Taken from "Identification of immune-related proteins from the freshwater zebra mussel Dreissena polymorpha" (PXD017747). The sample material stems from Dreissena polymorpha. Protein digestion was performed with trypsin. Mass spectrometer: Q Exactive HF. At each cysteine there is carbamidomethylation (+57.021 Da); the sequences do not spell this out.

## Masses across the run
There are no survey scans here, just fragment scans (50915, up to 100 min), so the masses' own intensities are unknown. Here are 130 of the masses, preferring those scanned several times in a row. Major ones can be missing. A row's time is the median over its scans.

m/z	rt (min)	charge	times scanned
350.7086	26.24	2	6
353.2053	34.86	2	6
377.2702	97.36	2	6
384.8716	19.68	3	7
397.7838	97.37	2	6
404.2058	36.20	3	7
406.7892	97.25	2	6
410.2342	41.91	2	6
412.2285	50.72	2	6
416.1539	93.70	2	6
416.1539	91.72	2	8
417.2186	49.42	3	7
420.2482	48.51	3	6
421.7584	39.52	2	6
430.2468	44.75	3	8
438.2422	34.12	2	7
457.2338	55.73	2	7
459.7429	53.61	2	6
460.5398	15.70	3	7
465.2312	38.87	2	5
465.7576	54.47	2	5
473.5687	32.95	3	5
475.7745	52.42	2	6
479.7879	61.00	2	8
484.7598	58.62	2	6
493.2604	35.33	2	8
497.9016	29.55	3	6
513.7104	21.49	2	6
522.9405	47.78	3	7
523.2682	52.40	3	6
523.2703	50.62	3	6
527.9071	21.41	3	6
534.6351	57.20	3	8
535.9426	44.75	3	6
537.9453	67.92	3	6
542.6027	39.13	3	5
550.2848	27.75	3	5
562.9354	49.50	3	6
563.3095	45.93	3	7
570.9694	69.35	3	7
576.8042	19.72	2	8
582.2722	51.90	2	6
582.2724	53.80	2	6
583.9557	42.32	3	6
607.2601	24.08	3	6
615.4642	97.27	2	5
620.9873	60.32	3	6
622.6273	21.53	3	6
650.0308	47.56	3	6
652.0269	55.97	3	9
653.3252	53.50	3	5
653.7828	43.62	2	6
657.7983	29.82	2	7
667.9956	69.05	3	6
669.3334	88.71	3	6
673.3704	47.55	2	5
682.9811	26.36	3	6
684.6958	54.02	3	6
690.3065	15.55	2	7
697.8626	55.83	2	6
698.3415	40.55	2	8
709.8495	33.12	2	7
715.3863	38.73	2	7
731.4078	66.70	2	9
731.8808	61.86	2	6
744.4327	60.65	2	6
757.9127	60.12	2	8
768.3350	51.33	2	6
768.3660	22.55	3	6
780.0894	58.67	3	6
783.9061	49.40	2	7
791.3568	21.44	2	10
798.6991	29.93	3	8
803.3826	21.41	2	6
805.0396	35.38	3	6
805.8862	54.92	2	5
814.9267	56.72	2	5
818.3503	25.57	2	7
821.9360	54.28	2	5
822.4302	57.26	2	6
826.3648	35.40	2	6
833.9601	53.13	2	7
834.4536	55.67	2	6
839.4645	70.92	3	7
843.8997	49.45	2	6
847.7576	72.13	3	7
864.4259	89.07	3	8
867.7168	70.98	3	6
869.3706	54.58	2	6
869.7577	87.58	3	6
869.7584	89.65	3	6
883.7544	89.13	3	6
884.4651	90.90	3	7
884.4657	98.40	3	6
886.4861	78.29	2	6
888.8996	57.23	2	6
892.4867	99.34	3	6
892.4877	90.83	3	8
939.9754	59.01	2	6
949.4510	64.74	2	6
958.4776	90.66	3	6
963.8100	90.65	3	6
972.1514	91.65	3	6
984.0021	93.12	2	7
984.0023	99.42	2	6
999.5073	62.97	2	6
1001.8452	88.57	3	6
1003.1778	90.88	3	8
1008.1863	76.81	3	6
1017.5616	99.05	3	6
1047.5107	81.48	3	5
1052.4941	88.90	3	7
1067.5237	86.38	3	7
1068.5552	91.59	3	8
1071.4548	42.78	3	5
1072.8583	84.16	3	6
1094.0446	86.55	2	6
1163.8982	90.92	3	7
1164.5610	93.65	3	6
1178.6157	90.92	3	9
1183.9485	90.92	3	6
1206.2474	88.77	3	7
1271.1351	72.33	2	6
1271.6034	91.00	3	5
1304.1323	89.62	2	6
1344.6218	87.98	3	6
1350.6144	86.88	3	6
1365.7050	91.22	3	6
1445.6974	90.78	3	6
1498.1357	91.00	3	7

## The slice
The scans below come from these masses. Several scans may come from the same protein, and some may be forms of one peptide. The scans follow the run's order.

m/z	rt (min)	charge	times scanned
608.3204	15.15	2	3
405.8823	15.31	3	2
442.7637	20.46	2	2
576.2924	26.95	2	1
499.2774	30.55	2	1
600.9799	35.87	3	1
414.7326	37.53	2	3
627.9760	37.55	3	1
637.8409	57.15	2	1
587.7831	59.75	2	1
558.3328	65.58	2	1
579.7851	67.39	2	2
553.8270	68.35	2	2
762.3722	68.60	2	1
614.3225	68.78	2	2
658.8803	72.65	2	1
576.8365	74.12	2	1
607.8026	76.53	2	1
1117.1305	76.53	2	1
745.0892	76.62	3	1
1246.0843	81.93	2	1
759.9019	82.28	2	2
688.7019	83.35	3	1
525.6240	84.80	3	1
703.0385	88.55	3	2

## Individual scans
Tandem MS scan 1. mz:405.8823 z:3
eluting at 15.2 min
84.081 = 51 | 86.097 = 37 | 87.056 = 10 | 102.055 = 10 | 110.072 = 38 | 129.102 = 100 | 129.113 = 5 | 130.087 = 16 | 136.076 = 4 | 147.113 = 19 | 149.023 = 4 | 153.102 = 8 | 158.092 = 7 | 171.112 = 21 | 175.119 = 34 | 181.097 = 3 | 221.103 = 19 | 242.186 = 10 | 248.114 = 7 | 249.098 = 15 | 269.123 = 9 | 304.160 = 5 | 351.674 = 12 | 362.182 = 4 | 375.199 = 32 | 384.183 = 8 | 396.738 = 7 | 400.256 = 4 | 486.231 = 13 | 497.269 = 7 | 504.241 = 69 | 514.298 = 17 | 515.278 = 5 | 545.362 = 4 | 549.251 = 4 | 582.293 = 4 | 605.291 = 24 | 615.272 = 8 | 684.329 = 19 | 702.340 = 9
Peptide: LKASNPTEAER (98%)
Protein: beta-N-acetylhexosaminidase (DPMN_001001, A0A9D4MGY9)
Annotation:
ion	m/z
y1	175.119
y2	304.160
y3	375.199
y4	504.241
y5	605.291
y6	702.340
y6++	351.674
b2	242.186
b4	400.256
b5	514.298
y1-NH3	158.092
y4-H2O	486.231
y6-H2O	684.329
b5-NH3	497.269
K-NH3 immonium	84.081
L/I immonium	86.097
N immonium	87.056
E immonium	102.055
R immonium	129.113

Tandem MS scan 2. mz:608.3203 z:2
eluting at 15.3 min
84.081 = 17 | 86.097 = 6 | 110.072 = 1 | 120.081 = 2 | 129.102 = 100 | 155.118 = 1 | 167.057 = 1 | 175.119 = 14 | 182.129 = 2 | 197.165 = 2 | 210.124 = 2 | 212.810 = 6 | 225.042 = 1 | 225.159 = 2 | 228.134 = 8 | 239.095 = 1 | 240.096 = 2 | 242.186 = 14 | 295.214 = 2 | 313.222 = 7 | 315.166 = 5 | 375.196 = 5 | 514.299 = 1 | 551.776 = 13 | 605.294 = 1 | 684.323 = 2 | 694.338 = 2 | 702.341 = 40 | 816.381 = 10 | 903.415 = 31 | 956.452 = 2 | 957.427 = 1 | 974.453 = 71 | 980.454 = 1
Same neutral mass as scan 1, at another charge and at about the same time. Recurring here: that scan's b2, b5, y1, y3 and y6.
Peptide: LKASNPTEAER (99%)
Protein: beta-N-acetylhexosaminidase (DPMN_001001, A0A9D4MGY9)
Annotation:
ion	m/z
y1	175.119
y3	375.196
y6	702.341
y7	816.381
y8	903.415
y9	974.453
y10++	551.776
b2	242.186
b3	313.222
b5	514.299
y9-NH3	957.427
b2-NH3	225.159
b3-H2O	295.214
K-NH3 immonium	84.081
L/I immonium	86.097

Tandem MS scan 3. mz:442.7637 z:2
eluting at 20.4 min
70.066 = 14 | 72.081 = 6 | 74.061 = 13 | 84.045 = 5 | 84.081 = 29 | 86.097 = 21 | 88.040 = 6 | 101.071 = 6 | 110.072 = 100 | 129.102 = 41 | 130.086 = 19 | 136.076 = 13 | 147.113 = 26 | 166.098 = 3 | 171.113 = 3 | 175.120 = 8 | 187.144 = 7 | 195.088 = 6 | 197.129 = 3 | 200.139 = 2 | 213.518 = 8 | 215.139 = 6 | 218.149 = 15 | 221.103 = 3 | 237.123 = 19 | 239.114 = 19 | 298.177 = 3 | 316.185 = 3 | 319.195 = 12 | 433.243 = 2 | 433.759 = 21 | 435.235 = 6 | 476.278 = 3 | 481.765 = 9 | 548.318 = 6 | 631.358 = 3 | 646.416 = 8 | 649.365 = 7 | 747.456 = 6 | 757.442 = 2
Peptide: HTITLTAK (99%)
Protein: beta-N-acetylhexosaminidase (DPMN_001001, A0A9D4MGY9)
Annotation:
ion	m/z
y1	147.113
y2	218.149
y3	319.195
y6	646.416
y7	747.456
b2	239.114
y1-H2O	129.102
y1-NH3	130.086
y2-H2O	200.139
b2-H2O	221.103
b4-H2O	435.235
b5-H2O	548.318
b6-H2O	649.365
parent-H2O++	433.759
TI-CO internal	187.144
TI-H2O internal	197.129
TI internal	215.139
TIT-H2O internal	298.177
TIT internal	316.185
T immonium	74.061
K-NH3 immonium	84.081
L/I immonium	86.097
H immonium	110.072

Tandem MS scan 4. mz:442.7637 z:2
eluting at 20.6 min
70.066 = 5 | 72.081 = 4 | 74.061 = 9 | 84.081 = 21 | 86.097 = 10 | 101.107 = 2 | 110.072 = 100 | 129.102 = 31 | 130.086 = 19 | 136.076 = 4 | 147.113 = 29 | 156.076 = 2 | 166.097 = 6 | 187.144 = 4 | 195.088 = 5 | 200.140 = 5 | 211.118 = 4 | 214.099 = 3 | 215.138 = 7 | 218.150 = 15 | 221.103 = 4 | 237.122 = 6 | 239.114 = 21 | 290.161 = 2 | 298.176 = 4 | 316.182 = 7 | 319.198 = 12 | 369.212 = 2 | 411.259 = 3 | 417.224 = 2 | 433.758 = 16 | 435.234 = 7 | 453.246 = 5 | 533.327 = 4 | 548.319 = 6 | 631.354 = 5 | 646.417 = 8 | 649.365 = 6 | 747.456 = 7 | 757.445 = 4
Same precursor as scan 3 and at about the same time. Shared peaks include that scan's b2, y1, y2, y3, y6 and y7.
Peptide: HTITLTAK (99%)
Protein: beta-N-acetylhexosaminidase (DPMN_001001, A0A9D4MGY9)
Annotation:
ion	m/z
y1	147.113
y2	218.150
y3	319.198
y5	533.327
y6	646.417
y7	747.456
b2	239.114
b4	453.246
y1-H2O	129.102
y1-NH3	130.086
y2-H2O	200.140
b2-H2O	221.103
b4-H2O	435.234
b5-H2O	548.319
b6-H2O	649.365
a2	211.118
parent-H2O++	433.758
TI-CO internal	187.144
TI internal	215.138
T immonium	74.061
K-NH3 immonium	84.081
L/I immonium	86.097
K immonium	101.107
H immonium	110.072

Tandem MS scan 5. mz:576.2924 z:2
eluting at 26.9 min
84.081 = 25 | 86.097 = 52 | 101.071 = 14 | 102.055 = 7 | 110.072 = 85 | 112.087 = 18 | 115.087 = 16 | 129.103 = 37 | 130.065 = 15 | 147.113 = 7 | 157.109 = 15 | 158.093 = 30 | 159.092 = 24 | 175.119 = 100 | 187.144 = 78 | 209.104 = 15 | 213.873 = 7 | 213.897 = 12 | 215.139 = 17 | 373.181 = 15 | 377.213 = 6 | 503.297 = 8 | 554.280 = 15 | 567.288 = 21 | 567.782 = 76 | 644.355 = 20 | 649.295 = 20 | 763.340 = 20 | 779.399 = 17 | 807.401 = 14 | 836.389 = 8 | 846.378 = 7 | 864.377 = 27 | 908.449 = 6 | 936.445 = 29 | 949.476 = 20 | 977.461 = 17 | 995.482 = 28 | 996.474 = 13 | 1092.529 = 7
Peptide: RSEFENTLR (99%)
Protein: beta-N-acetylhexosaminidase (DPMN_001001, A0A9D4MGY9)
Annotation:
ion	m/z
y1	175.119
y4	503.297
y6	779.399
y7	908.449
y8	995.482
b3	373.181
b5	649.295
b6	763.340
b7	864.377
b8	977.461
y1-H2O	157.109
y1-NH3	158.093
b7-H2O	846.378
a7	836.389
a8	949.476
parent-H2O++	567.288
parent-NH3++	567.782
TL-CO internal	187.144
TL internal	215.139
L/I immonium	86.097
E immonium	102.055
R-NH3 immonium	112.087

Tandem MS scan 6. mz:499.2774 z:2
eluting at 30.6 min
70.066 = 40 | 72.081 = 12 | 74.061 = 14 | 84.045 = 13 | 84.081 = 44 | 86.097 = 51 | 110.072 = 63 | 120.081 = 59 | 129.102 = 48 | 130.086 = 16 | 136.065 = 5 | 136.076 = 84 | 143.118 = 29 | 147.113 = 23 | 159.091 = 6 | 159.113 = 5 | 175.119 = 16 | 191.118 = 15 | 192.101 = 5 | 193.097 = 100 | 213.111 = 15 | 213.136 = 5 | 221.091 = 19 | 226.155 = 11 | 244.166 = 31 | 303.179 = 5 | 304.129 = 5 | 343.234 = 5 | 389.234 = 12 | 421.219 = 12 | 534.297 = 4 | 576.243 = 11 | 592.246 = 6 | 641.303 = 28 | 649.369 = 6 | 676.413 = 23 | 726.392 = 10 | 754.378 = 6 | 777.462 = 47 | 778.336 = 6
Peptide: GYTYRIPK (99%)
Protein: beta-N-acetylhexosaminidase (DPMN_001001, A0A9D4MGY9)
Annotation:
ion	m/z
y1	147.113
y2	244.166
y5	676.413
y6	777.462
y6++	389.234
b2	221.091
b5	641.303
y1-H2O	129.102
y1-NH3	130.086
y2-H2O	226.155
b3-H2O	304.129
a2	193.097
TYR internal	421.219
P immonium	70.066
T immonium	74.061
K-NH3 immonium	84.081
L/I immonium	86.097
Y immonium	136.076

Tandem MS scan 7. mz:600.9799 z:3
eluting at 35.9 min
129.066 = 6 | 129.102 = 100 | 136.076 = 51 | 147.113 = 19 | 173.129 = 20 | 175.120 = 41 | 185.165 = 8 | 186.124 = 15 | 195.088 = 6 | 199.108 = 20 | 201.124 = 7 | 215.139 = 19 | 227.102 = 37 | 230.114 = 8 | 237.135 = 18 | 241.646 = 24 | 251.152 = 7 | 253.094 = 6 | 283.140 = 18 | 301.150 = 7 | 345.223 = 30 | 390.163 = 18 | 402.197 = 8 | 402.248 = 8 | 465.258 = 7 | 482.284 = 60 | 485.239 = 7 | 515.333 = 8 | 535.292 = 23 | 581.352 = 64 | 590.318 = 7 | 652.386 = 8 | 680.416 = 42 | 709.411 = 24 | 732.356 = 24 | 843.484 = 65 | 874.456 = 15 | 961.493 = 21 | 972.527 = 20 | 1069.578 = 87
Peptide: DGKTTTQPEYVVHGLR (99%)
Protein: beta-N-acetylhexosaminidase (DPMN_001001, A0A9D4MGY9)
Annotation:
ion	m/z
y1	175.120
y3	345.223
y4	482.284
y4++	241.646
y5	581.352
y6	680.416
y7	843.484
y8	972.527
y9	1069.578
y9++	535.292
b3	301.150
b4	402.197
b7	732.356
y4-NH3	465.258
y10-H2O++	590.318
b3-H2O	283.140
b5-H2O	485.239
GK internal	186.124
HG internal	195.088
PE-CO internal	199.108
PE internal	227.102
TQ internal	230.114
VH internal	237.135
PEY internal	390.163
Y immonium	136.076

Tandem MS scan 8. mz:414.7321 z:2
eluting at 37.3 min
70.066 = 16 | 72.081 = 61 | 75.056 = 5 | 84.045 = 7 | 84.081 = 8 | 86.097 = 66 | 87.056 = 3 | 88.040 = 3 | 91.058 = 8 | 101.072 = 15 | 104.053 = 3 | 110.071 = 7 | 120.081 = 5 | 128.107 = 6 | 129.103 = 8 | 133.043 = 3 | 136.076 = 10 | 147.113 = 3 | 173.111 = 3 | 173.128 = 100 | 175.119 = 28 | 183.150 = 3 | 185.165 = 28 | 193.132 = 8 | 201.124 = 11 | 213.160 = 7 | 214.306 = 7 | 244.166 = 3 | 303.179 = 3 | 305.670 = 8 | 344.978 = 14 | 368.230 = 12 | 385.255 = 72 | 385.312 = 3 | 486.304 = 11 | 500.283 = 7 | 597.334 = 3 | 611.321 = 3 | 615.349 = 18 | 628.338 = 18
Peptide: SIQDPLR (70%)
Protein: beta-N-acetylhexosaminidase (DPMN_001001, A0A9D4MGY9), if the peptide is right
Annotation:
ion	m/z
y1	175.119
y3	385.255
y4	500.283
y5	628.338
b2	201.124
y3-NH3	368.230
y5-NH3	611.321
y5-H2O++	305.670
a2	173.128
P immonium	70.066
Q-NH3 immonium	84.045
L/I immonium	86.097
D immonium	88.040
Q immonium	101.072

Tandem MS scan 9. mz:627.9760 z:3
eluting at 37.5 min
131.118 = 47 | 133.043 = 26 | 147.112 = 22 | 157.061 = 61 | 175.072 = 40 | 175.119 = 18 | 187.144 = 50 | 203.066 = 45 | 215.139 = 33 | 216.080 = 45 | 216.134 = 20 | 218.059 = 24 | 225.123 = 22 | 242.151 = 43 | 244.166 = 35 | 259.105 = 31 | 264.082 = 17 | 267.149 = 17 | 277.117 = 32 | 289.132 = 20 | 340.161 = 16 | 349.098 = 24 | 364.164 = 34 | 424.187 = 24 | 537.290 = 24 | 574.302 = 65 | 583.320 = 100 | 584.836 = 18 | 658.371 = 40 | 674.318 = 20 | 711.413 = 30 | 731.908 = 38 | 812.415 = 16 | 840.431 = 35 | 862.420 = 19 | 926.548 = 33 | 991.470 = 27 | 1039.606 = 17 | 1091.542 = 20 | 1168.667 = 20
Peptide: SDGCFFEISKKPGANPK (99%)
Protein: beta-N-acetylhexosaminidase (DPMN_001001, A0A9D4MGY9)
Annotation:
ion	m/z
y1	147.112
y2	244.166
y6	583.320
y7	711.413
y9	926.548
y11	1168.667
y11++	584.836
y12++	658.371
y13++	731.908
y15++	840.431
b2	203.066
a2	175.072
PGAN internal	340.161
FFE internal	424.187
C(cam) immonium	133.043
Probably mixed in: LQCMGAEVECKPIGCK, charge 3, m/z 627.29; its peaks: b2 242.151, y3 364.164, y5 574.302, y7 862.420, y8 991.470

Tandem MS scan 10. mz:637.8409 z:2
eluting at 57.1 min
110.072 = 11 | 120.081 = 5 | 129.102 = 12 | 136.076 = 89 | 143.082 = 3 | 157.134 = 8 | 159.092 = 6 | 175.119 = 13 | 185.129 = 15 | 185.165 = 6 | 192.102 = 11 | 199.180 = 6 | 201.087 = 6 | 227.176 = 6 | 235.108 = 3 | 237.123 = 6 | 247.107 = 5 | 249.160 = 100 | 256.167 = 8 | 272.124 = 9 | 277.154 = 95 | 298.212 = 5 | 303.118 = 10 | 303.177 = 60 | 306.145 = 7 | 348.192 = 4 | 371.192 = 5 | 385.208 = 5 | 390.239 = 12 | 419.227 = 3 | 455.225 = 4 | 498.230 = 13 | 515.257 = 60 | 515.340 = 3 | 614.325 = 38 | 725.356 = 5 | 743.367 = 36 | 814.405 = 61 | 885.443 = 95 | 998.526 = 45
Peptide: YLIAAEVPDAGR (99%)
Protein: beta-N-acetylhexosaminidase (DPMN_001001, A0A9D4MGY9)
Annotation:
ion	m/z
y1	175.119
y3	303.177
y5	515.257
y6	614.325
y7	743.367
y8	814.405
y9	885.443
y10	998.526
b2	277.154
b3	390.239
y5-NH3	498.230
y7-H2O	725.356
a2	249.160
AA internal	143.082
IA-CO internal	157.134
IA internal	185.129
LI-CO internal	199.180
AE internal	201.087
LI internal	227.176
IAA internal	256.167
AAE internal	272.124
LIA internal	298.212
AAEV internal	371.192
IAAE internal	385.208
Y immonium	136.076

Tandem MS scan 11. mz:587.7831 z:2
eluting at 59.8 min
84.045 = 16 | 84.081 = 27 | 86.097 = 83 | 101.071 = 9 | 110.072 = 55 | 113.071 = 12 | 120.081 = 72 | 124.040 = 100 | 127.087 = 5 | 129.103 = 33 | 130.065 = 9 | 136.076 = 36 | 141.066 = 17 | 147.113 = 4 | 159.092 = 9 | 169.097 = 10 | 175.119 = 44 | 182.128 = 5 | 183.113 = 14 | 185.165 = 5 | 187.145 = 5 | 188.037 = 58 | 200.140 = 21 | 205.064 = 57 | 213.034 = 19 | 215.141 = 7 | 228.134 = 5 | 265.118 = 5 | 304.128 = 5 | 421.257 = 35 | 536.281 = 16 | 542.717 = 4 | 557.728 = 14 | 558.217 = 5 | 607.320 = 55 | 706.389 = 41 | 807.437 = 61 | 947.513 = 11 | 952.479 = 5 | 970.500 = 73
Peptide: GM(ox)YTVADFVR (99%)
Protein: beta-N-acetylhexosaminidase (DPMN_001001, A0A9D4MGY9)
Annotation:
ion	m/z
y1	175.119
y3	421.257
y4	536.281
y5	607.320
y6	706.389
y7	807.437
y8	970.500
b2	205.064
b2-CH4SO	141.066
b3-CH4SO	304.128
YT internal	265.118
F immonium	120.081
Y immonium	136.076

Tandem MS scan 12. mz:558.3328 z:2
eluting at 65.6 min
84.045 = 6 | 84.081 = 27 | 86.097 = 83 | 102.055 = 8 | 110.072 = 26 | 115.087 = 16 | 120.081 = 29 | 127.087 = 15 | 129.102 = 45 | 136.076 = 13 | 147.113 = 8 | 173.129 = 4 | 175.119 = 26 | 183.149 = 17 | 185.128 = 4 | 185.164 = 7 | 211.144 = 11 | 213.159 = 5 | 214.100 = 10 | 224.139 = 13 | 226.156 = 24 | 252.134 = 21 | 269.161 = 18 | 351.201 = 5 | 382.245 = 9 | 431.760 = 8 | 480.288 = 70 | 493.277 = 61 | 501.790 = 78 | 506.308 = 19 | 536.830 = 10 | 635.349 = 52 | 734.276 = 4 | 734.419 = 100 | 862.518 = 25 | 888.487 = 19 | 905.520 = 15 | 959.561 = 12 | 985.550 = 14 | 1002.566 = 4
Peptide: IPK(carb)VEAFIR (90%)
Protein: beta-N-acetylhexosaminidase (DPMN_001001, A0A9D4MGY9)
Annotation:
ion	m/z
y1	175.119
y4	506.308
y5	635.349
y6	734.419
y7	905.520
y8	1002.566
y8++	501.790
b2	211.144
b3	382.245
y7-NH3	888.487
y8-NH3	985.550
y8-NH3++	493.277
a2	183.149
PK(carb) internal	269.161
E-H2O immonium	84.045
L/I immonium	86.097
E immonium	102.055
F immonium	120.081

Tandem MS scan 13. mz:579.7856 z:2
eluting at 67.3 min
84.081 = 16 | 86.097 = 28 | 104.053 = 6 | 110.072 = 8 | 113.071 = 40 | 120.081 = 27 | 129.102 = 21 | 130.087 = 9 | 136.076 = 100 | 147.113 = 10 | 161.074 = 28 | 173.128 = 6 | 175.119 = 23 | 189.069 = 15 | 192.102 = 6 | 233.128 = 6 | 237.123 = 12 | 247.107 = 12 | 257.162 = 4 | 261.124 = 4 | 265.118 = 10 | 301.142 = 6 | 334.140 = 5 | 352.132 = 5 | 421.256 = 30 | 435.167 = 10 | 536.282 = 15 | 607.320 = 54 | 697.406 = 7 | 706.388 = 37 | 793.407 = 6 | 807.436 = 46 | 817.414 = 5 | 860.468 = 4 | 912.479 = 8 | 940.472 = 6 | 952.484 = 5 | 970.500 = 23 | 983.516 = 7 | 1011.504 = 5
Against scan 11, this peptide measures about 15.99 Da lighter. Shared peaks include that scan's y1, y3, y4, y5, y6, y7 and y8. Shifted by that mass: scan 11's b2 to 189.069.
Peptide: GMYTVADFVR (99%)
Protein: beta-N-acetylhexosaminidase (DPMN_001001, A0A9D4MGY9)
Annotation:
ion	m/z
y1	175.119
y3	421.256
y4	536.282
y5	607.320
y6	706.388
y7	807.436
y8	970.500
b2	189.069
b3	352.132
y2-NH3	257.162
y8-H2O	952.484
b4-H2O	435.167
a2	161.074
YT-CO internal	237.123
YT-H2O internal	247.107
YT internal	265.118
ADF internal	334.140
M immonium	104.053
F immonium	120.081
Y immonium	136.076

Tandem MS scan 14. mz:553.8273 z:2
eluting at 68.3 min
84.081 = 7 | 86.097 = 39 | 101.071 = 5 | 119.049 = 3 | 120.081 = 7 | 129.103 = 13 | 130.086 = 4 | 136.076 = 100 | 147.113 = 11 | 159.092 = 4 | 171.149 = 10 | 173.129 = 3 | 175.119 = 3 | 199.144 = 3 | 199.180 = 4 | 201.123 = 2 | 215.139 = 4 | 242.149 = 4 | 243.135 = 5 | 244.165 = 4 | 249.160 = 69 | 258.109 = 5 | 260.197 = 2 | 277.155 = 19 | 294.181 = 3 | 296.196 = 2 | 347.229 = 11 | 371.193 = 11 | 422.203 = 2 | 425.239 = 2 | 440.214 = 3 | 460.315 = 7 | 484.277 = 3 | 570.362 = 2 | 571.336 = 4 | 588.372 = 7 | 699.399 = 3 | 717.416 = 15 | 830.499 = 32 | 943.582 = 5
Peptide: YLLEQLSIK (99%)
Protein: beta-N-acetylhexosaminidase (DPMN_001001, A0A9D4MGY9)
Annotation:
ion	m/z
y1	147.113
y2	260.197
y3	347.229
y4	460.315
y5	588.372
y6	717.416
y7	830.499
y8	943.582
b2	277.155
y1-H2O	129.103
y1-NH3	130.086
y5-H2O	570.362
y6-H2O	699.399
a2	249.160
LS-CO internal	173.129
LS internal	201.123
LE-CO internal	215.139
QL internal	242.149
LE internal	243.135
EQ internal	258.109
LEQ internal	371.193
LLEQ internal	484.277
K-NH3 immonium	84.081
L/I immonium	86.097
Q immonium	101.071
Y immonium	136.076

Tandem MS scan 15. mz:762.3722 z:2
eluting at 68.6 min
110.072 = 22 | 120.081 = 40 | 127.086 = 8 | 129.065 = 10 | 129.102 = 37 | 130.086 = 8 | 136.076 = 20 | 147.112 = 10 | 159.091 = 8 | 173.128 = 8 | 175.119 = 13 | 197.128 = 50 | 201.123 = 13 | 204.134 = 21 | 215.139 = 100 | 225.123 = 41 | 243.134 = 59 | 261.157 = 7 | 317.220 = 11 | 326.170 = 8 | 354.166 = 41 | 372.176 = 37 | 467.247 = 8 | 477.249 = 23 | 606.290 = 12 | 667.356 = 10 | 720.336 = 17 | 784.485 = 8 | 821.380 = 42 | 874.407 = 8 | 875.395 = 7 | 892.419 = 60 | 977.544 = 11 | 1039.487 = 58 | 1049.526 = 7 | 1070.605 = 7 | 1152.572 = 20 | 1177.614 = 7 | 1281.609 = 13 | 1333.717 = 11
Peptide: EIELFATNECLGK (99%)
Protein: beta-N-acetylhexosaminidase (DPMN_001001, A0A9D4MGY9)
Annotation:
ion	m/z
y1	147.112
y2	204.134
y3	317.220
y4	477.249
y5	606.290
y6	720.336
y7	821.380
y8	892.419
y9	1039.487
y10	1152.572
y11	1281.609
b2	243.134
b3	372.176
y1-H2O	129.102
y1-NH3	130.086
y8-H2O	874.407
y8-NH3	875.395
b2-H2O	225.123
b3-H2O	354.166
b4-H2O	467.247
a2	215.139
LF internal	261.157
F immonium	120.081

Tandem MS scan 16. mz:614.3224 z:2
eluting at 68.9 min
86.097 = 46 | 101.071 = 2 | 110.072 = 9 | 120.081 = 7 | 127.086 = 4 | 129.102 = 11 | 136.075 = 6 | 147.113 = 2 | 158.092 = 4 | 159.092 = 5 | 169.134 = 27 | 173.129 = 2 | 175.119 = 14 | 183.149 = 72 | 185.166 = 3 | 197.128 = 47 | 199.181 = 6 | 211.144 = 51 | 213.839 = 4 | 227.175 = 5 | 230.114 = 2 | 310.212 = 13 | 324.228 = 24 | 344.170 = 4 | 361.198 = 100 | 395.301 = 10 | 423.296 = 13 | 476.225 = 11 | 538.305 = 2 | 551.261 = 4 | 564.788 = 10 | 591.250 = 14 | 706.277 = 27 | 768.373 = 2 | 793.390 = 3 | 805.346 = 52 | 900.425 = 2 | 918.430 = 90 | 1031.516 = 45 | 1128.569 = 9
Peptide: VPILVDDDWR (99%)
Protein: beta-N-acetylhexosaminidase (DPMN_001001, A0A9D4MGY9)
Annotation:
ion	m/z
y1	175.119
y2	361.198
y3	476.225
y4	591.250
y5	706.277
y6	805.346
y7	918.430
y8	1031.516
y9	1128.569
y9++	564.788
b2	197.128
b3	310.212
b4	423.296
y1-NH3	158.092
y2-NH3	344.170
y7-H2O	900.425
a2	169.134
a4	395.301
PI-CO internal	183.149
IL-CO internal	199.181
PI internal	211.144
IL internal	227.175
PIL internal	324.228
L/I immonium	86.097
W immonium	159.092

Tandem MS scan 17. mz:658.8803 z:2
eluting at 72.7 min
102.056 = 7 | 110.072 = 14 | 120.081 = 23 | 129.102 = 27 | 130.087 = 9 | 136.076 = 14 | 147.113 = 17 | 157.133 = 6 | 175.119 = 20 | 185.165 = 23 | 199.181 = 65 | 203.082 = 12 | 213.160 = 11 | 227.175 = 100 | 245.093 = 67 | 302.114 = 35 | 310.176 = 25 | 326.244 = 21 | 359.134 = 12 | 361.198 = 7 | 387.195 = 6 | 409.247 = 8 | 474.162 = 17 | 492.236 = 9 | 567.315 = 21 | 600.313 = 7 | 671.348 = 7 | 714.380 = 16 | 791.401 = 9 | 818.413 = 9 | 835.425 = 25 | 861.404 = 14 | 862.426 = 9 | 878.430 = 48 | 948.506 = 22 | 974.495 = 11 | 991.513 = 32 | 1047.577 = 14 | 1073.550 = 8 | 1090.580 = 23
Peptide: LLVISQK(carb)MWR (90%)
Protein: beta-N-acetylhexosaminidase (DPMN_001001, A0A9D4MGY9)
Annotation:
ion	m/z
y1	175.119
y2	361.198
y3	492.236
y5	791.401
y6	878.430
y7	991.513
y8	1090.580
b2	227.175
b3	326.244
y6-NH3	861.404
y7-NH3	974.495
y8-NH3	1073.550
a2	199.181
LV-CO internal	185.165
LV internal	213.160
SQK(carb) internal	387.195

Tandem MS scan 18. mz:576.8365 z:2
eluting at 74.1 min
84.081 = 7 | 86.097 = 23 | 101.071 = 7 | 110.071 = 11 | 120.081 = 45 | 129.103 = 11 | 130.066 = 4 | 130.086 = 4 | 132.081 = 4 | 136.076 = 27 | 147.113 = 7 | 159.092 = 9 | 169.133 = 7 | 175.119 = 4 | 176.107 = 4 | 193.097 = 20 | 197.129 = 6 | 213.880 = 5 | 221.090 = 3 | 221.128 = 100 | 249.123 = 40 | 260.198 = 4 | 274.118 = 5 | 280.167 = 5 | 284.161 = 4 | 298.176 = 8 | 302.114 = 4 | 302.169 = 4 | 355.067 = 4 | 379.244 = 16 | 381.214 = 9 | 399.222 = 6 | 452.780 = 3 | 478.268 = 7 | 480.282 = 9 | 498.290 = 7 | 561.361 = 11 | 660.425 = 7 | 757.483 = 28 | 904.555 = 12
Peptide: TFFPVTTVLK (99%)
Protein: beta-N-acetylhexosaminidase (DPMN_001001, A0A9D4MGY9)
Annotation:
ion	m/z
y1	147.113
y2	260.198
y5	561.361
y6	660.425
y7	757.483
y7++	379.244
y8	904.555
y8++	452.780
b2	249.123
y1-H2O	129.103
y1-NH3	130.086
a2	221.128
PV-CO internal	169.133
PV internal	197.129
PVT-H2O internal	280.167
VTT-H2O internal	284.161
PVT internal	298.176
VTT internal	302.169
PVTT internal	399.222
PVTTV internal	498.290
K-NH3 immonium	84.081
L/I immonium	86.097
F immonium	120.081

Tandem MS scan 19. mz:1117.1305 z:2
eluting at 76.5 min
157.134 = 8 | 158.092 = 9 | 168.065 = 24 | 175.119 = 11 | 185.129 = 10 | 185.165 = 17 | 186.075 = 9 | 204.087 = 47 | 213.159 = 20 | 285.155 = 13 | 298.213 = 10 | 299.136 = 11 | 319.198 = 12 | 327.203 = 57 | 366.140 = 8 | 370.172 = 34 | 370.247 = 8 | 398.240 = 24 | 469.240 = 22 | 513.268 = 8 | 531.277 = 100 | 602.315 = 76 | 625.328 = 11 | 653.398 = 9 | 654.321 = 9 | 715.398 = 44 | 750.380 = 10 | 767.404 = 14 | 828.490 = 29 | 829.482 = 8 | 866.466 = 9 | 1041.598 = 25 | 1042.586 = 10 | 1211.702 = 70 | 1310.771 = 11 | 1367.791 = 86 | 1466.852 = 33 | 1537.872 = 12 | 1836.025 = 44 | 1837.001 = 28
Peptide: IVNAPSNAVGVGINVIIAPDATK (99%)
Protein: beta-N-acetylhexosaminidase (DPMN_001001, A0A9D4MGY9)
Annotation:
ion	m/z
y3	319.198
y5	531.277
y6	602.315
y7	715.398
y8	828.490
y10	1041.598
y12	1211.702
y13	1310.771
y14	1367.791
y15	1466.852
y19	1836.025
b2	213.159
b3	327.203
b4	398.240
b8	767.404
b9	866.466
y5-H2O	513.268
b8-NH3	750.380
a2	185.165
a4	370.247
IA-CO internal	157.134
IA internal	185.129
VNA internal	285.155
IIA internal	298.213
PSN internal	299.136
NAPS internal	370.172
PSNAV internal	469.240

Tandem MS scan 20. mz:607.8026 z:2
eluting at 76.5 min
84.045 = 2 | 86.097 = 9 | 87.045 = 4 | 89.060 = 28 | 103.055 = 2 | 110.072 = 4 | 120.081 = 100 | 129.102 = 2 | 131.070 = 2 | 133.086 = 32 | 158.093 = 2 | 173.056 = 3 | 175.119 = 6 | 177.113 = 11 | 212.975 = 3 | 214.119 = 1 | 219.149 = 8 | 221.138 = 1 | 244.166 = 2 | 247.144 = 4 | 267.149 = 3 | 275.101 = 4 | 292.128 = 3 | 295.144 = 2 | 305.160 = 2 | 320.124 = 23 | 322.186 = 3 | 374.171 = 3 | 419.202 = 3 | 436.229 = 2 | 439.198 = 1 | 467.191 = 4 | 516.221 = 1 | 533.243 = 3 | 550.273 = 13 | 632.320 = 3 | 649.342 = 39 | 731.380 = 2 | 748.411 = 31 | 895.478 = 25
Peptide: DGFFVVNNFR (99%)
Protein: beta-N-acetylhexosaminidase (DPMN_001001, A0A9D4MGY9)
Annotation:
ion	m/z
y1	175.119
y2	322.186
y3	436.229
y4	550.273
y5	649.342
y6	748.411
y7	895.478
b2	173.056
b3	320.124
b4	467.191
y1-NH3	158.093
y2-NH3	305.160
y3-NH3	419.202
y4-NH3	533.243
y5-NH3	632.320
y6-NH3	731.380
a3	292.128
a4	439.198
VN internal	214.119
FV-CO internal	219.149
FV internal	247.144
FF-CO internal	267.149
FF internal	295.144
F immonium	120.081

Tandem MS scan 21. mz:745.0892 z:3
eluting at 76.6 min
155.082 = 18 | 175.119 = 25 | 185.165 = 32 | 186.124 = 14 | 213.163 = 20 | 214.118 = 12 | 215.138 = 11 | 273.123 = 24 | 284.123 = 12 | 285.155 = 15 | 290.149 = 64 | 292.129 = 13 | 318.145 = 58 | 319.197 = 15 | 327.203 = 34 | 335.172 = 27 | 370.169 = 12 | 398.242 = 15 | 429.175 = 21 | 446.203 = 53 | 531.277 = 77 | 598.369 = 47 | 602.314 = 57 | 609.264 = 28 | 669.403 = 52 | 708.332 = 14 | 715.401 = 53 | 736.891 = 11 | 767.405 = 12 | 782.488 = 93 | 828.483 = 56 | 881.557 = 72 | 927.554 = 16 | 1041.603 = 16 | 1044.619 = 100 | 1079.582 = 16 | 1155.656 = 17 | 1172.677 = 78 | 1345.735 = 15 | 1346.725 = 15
Same neutral mass as scan 19, at another charge and at about the same time. Shared peaks include scan 19's b4, b8, y3, y5, y6, y7, y8 and y10.
Peptide: IVNAPSNAVGVGINVIIAPDATK (99%)
Protein: beta-N-acetylhexosaminidase (DPMN_001001, A0A9D4MGY9)
Annotation:
ion	m/z
y3	319.197
y5	531.277
y6	602.314
y7	715.401
y8	828.483
y9	927.554
y10	1041.603
b2	213.163
b3	327.203
b4	398.242
b8	767.405
b12	1079.582
a2	185.165
GVG internal	214.118
APD internal	284.123
VNA internal	285.155

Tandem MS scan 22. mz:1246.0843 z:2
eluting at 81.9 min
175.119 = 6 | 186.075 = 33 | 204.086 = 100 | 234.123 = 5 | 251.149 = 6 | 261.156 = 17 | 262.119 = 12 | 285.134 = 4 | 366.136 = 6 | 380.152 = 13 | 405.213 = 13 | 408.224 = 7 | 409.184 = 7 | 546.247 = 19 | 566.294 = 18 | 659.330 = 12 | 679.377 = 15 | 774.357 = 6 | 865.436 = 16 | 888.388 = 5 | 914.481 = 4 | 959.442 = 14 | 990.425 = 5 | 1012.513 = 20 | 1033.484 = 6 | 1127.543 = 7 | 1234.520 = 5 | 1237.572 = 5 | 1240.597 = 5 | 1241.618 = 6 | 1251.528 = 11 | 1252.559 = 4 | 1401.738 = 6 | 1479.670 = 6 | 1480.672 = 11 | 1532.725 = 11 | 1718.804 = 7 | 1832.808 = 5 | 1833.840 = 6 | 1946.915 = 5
Peptide: NFFHLDNAYELDFGELGTFNK (99%)
Protein: beta-N-acetylhexosaminidase (DPMN_001001, A0A9D4MGY9)
Annotation:
ion	m/z
y2	261.156
y3	408.224
y5	566.294
y6	679.377
y8	865.436
y9	1012.513
y10	1127.543
y13	1532.725
y16	1832.808
b2	262.119
b3	409.184
b4	546.247
b5	659.330
b6	774.357
b7	888.388
b8	959.442
b10	1251.528
b12	1479.670
b10-NH3	1234.520
b18-H2O++	1033.484
a2	234.123
parent-NH3++	1237.572
HL internal	251.149
FH internal	285.134
b12 M+1	1480.672

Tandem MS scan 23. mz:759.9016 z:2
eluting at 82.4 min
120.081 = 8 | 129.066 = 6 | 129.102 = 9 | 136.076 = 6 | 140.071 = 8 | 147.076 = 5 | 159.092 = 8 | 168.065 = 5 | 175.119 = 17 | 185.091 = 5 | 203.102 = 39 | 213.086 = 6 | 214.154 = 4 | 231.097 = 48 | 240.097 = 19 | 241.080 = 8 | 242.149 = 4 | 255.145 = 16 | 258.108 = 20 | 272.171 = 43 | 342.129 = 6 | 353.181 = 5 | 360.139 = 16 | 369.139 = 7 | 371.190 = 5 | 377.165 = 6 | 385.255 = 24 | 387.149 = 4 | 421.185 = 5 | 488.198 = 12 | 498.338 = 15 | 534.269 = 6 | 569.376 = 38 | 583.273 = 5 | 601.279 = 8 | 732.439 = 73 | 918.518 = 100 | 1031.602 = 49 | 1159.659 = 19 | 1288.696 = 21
Peptide: TEEQLWYALLPR (99%)
Protein: beta-N-acetylhexosaminidase (DPMN_001001, A0A9D4MGY9)
Annotation:
ion	m/z
y1	175.119
y2	272.171
y3	385.255
y4	498.338
y5	569.376
y6	732.439
y7	918.518
y8	1031.602
y9	1159.659
y10	1288.696
b2	231.097
b3	360.139
b4	488.198
b5	601.279
y2-NH3	255.145
b2-H2O	213.086
b3-H2O	342.129
b5-H2O	583.273
a2	203.102
QL-CO internal	214.154
EQ-H2O internal	240.097
QL internal	242.149
EQ internal	258.108
EQL-H2O internal	353.181
EEQ-H2O internal	369.139
EQL internal	371.190
EEQ internal	387.149
WYA internal	421.185
LWYA internal	534.269
Y immonium	136.076
W immonium	159.092

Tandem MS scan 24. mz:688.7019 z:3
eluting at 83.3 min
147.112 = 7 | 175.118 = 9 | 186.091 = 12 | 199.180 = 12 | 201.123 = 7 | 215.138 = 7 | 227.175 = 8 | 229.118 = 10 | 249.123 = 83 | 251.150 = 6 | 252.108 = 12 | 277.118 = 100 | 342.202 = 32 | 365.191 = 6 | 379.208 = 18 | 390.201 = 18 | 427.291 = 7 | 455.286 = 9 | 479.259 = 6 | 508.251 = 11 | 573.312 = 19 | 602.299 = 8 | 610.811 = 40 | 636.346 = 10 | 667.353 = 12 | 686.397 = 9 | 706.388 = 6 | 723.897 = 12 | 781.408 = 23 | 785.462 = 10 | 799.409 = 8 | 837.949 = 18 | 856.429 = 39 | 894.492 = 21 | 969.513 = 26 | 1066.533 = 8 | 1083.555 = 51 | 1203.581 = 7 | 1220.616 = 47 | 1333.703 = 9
Peptide: FELLDLIHNLGYKEFGR (99%)
Protein: beta-N-acetylhexosaminidase (DPMN_001001, A0A9D4MGY9)
Annotation:
ion	m/z
y1	175.118
y3	379.208
y4	508.251
y5	636.346
y6	799.409
y7	856.429
y8	969.513
y9	1083.555
y10	1220.616
y10++	610.811
y11	1333.703
y11++	667.353
y12++	723.897
y13++	781.408
y14++	837.949
y15++	894.492
b2	277.118
b3	390.201
y9-NH3	1066.533
y10-NH3	1203.581
y10-NH3++	602.299
a2	249.123
LL-CO internal	199.180
LD-CO internal	201.123
LL internal	227.175
LD internal	229.118
IH internal	251.150
HN internal	252.108
LLD internal	342.202
IHN internal	365.191
LLDL internal	455.286
DLIH internal	479.259

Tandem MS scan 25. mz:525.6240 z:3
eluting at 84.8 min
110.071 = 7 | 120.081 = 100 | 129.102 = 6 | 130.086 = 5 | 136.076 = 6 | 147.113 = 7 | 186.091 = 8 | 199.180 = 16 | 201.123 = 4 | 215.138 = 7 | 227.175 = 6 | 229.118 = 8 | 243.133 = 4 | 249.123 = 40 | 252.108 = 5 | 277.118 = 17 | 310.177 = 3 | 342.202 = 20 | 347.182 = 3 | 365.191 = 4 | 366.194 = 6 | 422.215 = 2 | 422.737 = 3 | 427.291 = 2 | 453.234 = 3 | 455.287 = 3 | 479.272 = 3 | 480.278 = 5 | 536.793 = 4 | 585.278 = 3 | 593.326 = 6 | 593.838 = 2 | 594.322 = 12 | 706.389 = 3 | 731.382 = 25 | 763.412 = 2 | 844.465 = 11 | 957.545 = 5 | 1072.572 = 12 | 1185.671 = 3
Against scan 24, the neutral mass is about 489.23 Da lighter. Recurring here: scan 24's b2. Shifted by that mass: scan 24's y5 to 147.113 (y1 here), y6 to 310.177 (y2 here), y8 to 480.278 (y4 here), y9 to 594.322 (y5 here), y10 to 731.382 (y6 here).
Peptide: FELLDLIHNLGYK (99%)
Protein: beta-N-acetylhexosaminidase (DPMN_001001, A0A9D4MGY9)
Annotation:
ion	m/z
y1	147.113
y2	310.177
y4	480.278
y5	594.322
y6	731.382
y6++	366.194
y7++	422.737
y8	957.545
y8++	479.272
y9	1072.572
y9++	536.793
y10	1185.671
y10++	593.326
b2	277.118
b7	844.465
y1-H2O	129.102
y1-NH3	130.086
a2	249.123
LL-CO internal	199.180
LD-CO internal	201.123
EL-CO internal	215.138
LL internal	227.175
LD internal	229.118
EL internal	243.133
HN internal	252.108
LLD internal	342.202
IHN internal	365.191
HNLG internal	422.215
LLDL internal	455.287
H immonium	110.071
F immonium	120.081
Y immonium	136.076

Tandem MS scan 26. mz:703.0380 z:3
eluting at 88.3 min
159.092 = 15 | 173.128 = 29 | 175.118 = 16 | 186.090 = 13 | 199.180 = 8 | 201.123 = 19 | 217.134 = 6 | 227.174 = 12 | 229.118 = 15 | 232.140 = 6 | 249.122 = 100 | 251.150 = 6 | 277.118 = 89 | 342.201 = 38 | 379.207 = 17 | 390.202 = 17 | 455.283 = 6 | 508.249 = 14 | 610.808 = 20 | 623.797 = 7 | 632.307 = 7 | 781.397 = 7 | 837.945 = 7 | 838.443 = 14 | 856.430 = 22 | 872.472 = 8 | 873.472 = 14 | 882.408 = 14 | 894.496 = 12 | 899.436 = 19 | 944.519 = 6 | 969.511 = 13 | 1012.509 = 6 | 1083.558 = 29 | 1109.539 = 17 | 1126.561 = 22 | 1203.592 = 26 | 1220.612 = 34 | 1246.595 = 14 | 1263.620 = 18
Compared with scan 24, the neutral mass is about 43.01 Da heavier. The peaks in common include scan 24's b2, b3, y1, y3 and y4. Shifted by that mass, divided by the ion's charge: scan 24's y7 to 899.436, y8 to 1012.509, y9 to 1126.561, y10 to 1263.620, y10++ to 632.307.
Peptide: FELLDLIHNLGYK(carb)EFGR (60%)
Protein: beta-N-acetylhexosaminidase (DPMN_001001, A0A9D4MGY9), if the peptide is right
Annotation:
ion	m/z
y1	175.118
y2	232.140
y3	379.207
y4	508.249
y7	899.436
y8	1012.509
y9	1126.561
y10	1263.620
y10++	632.307
b2	277.118
b3	390.202
y7-NH3	882.408
y9-NH3	1109.539
y10-NH3	1246.595
y10-NH3++	623.797
b14-NH3++	856.430
a2	249.122
LL-CO internal	199.180
LD-CO internal	201.123
LL internal	227.174
LD internal	229.118
IH internal	251.150
LLD internal	342.201
LLDL internal	455.283

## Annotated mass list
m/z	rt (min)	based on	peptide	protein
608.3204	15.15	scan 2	LKASNPTEAER	beta-N-acetylhexosaminidase (A0A9D4MGY9)
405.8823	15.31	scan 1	LKASNPTEAER	beta-N-acetylhexosaminidase (A0A9D4MGY9)
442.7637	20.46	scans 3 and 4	HTITLTAK	beta-N-acetylhexosaminidase (A0A9D4MGY9)
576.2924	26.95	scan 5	RSEFENTLR	beta-N-acetylhexosaminidase (A0A9D4MGY9)
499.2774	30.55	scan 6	GYTYRIPK	beta-N-acetylhexosaminidase (A0A9D4MGY9)
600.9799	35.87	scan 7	DGKTTTQPEYVVHGLR	beta-N-acetylhexosaminidase (A0A9D4MGY9)
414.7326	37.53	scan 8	SIQDPLR (uncertain)	beta-N-acetylhexosaminidase (A0A9D4MGY9), if the peptide is right
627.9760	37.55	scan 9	SDGCFFEISKKPGANPK	beta-N-acetylhexosaminidase (A0A9D4MGY9)
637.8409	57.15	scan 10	YLIAAEVPDAGR	beta-N-acetylhexosaminidase (A0A9D4MGY9)
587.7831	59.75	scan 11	GM(ox)YTVADFVR	beta-N-acetylhexosaminidase (A0A9D4MGY9)
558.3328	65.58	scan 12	IPK(carb)VEAFIR	beta-N-acetylhexosaminidase (A0A9D4MGY9)
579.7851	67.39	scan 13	GMYTVADFVR	beta-N-acetylhexosaminidase (A0A9D4MGY9)
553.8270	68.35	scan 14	YLLEQLSIK	beta-N-acetylhexosaminidase (A0A9D4MGY9)
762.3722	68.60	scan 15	EIELFATNECLGK	beta-N-acetylhexosaminidase (A0A9D4MGY9)
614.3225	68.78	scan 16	VPILVDDDWR	beta-N-acetylhexosaminidase (A0A9D4MGY9)
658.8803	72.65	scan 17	LLVISQK(carb)MWR	beta-N-acetylhexosaminidase (A0A9D4MGY9)
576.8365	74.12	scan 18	TFFPVTTVLK	beta-N-acetylhexosaminidase (A0A9D4MGY9)
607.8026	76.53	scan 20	DGFFVVNNFR	beta-N-acetylhexosaminidase (A0A9D4MGY9)
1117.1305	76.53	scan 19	IVNAPSNAVGVGINVIIAPDATK	beta-N-acetylhexosaminidase (A0A9D4MGY9)
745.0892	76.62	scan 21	IVNAPSNAVGVGINVIIAPDATK	beta-N-acetylhexosaminidase (A0A9D4MGY9)
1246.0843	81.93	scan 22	NFFHLDNAYELDFGELGTFNK	beta-N-acetylhexosaminidase (A0A9D4MGY9)
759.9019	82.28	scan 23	TEEQLWYALLPR	beta-N-acetylhexosaminidase (A0A9D4MGY9)
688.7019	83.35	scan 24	FELLDLIHNLGYKEFGR	beta-N-acetylhexosaminidase (A0A9D4MGY9)
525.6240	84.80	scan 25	FELLDLIHNLGYK	beta-N-acetylhexosaminidase (A0A9D4MGY9)
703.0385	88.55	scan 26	FELLDLIHNLGYK(carb)EFGR (uncertain)	beta-N-acetylhexosaminidase (A0A9D4MGY9), if the peptide is right

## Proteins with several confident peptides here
- Scans 1, 2, 3, 4, 5, 6, 7, 9, 10, 11, 12, 13, 14, 15, 16, 17, 18, 19, 20, 21, 22, 23, 24 and 25: 20 peptides of beta-N-acetylhexosaminidase (DPMN_001001, A0A9D4MGY9). These scans cover residues 70-79, 86-101, 105-121, 196-207, 269-291, 308-315, 360-369, 404-416, 438-447, 483-493, 581-589, 702-732, 788-818, 840-856 and 861-874 of its 995 residues. Scans 8 and 26 may belong here too.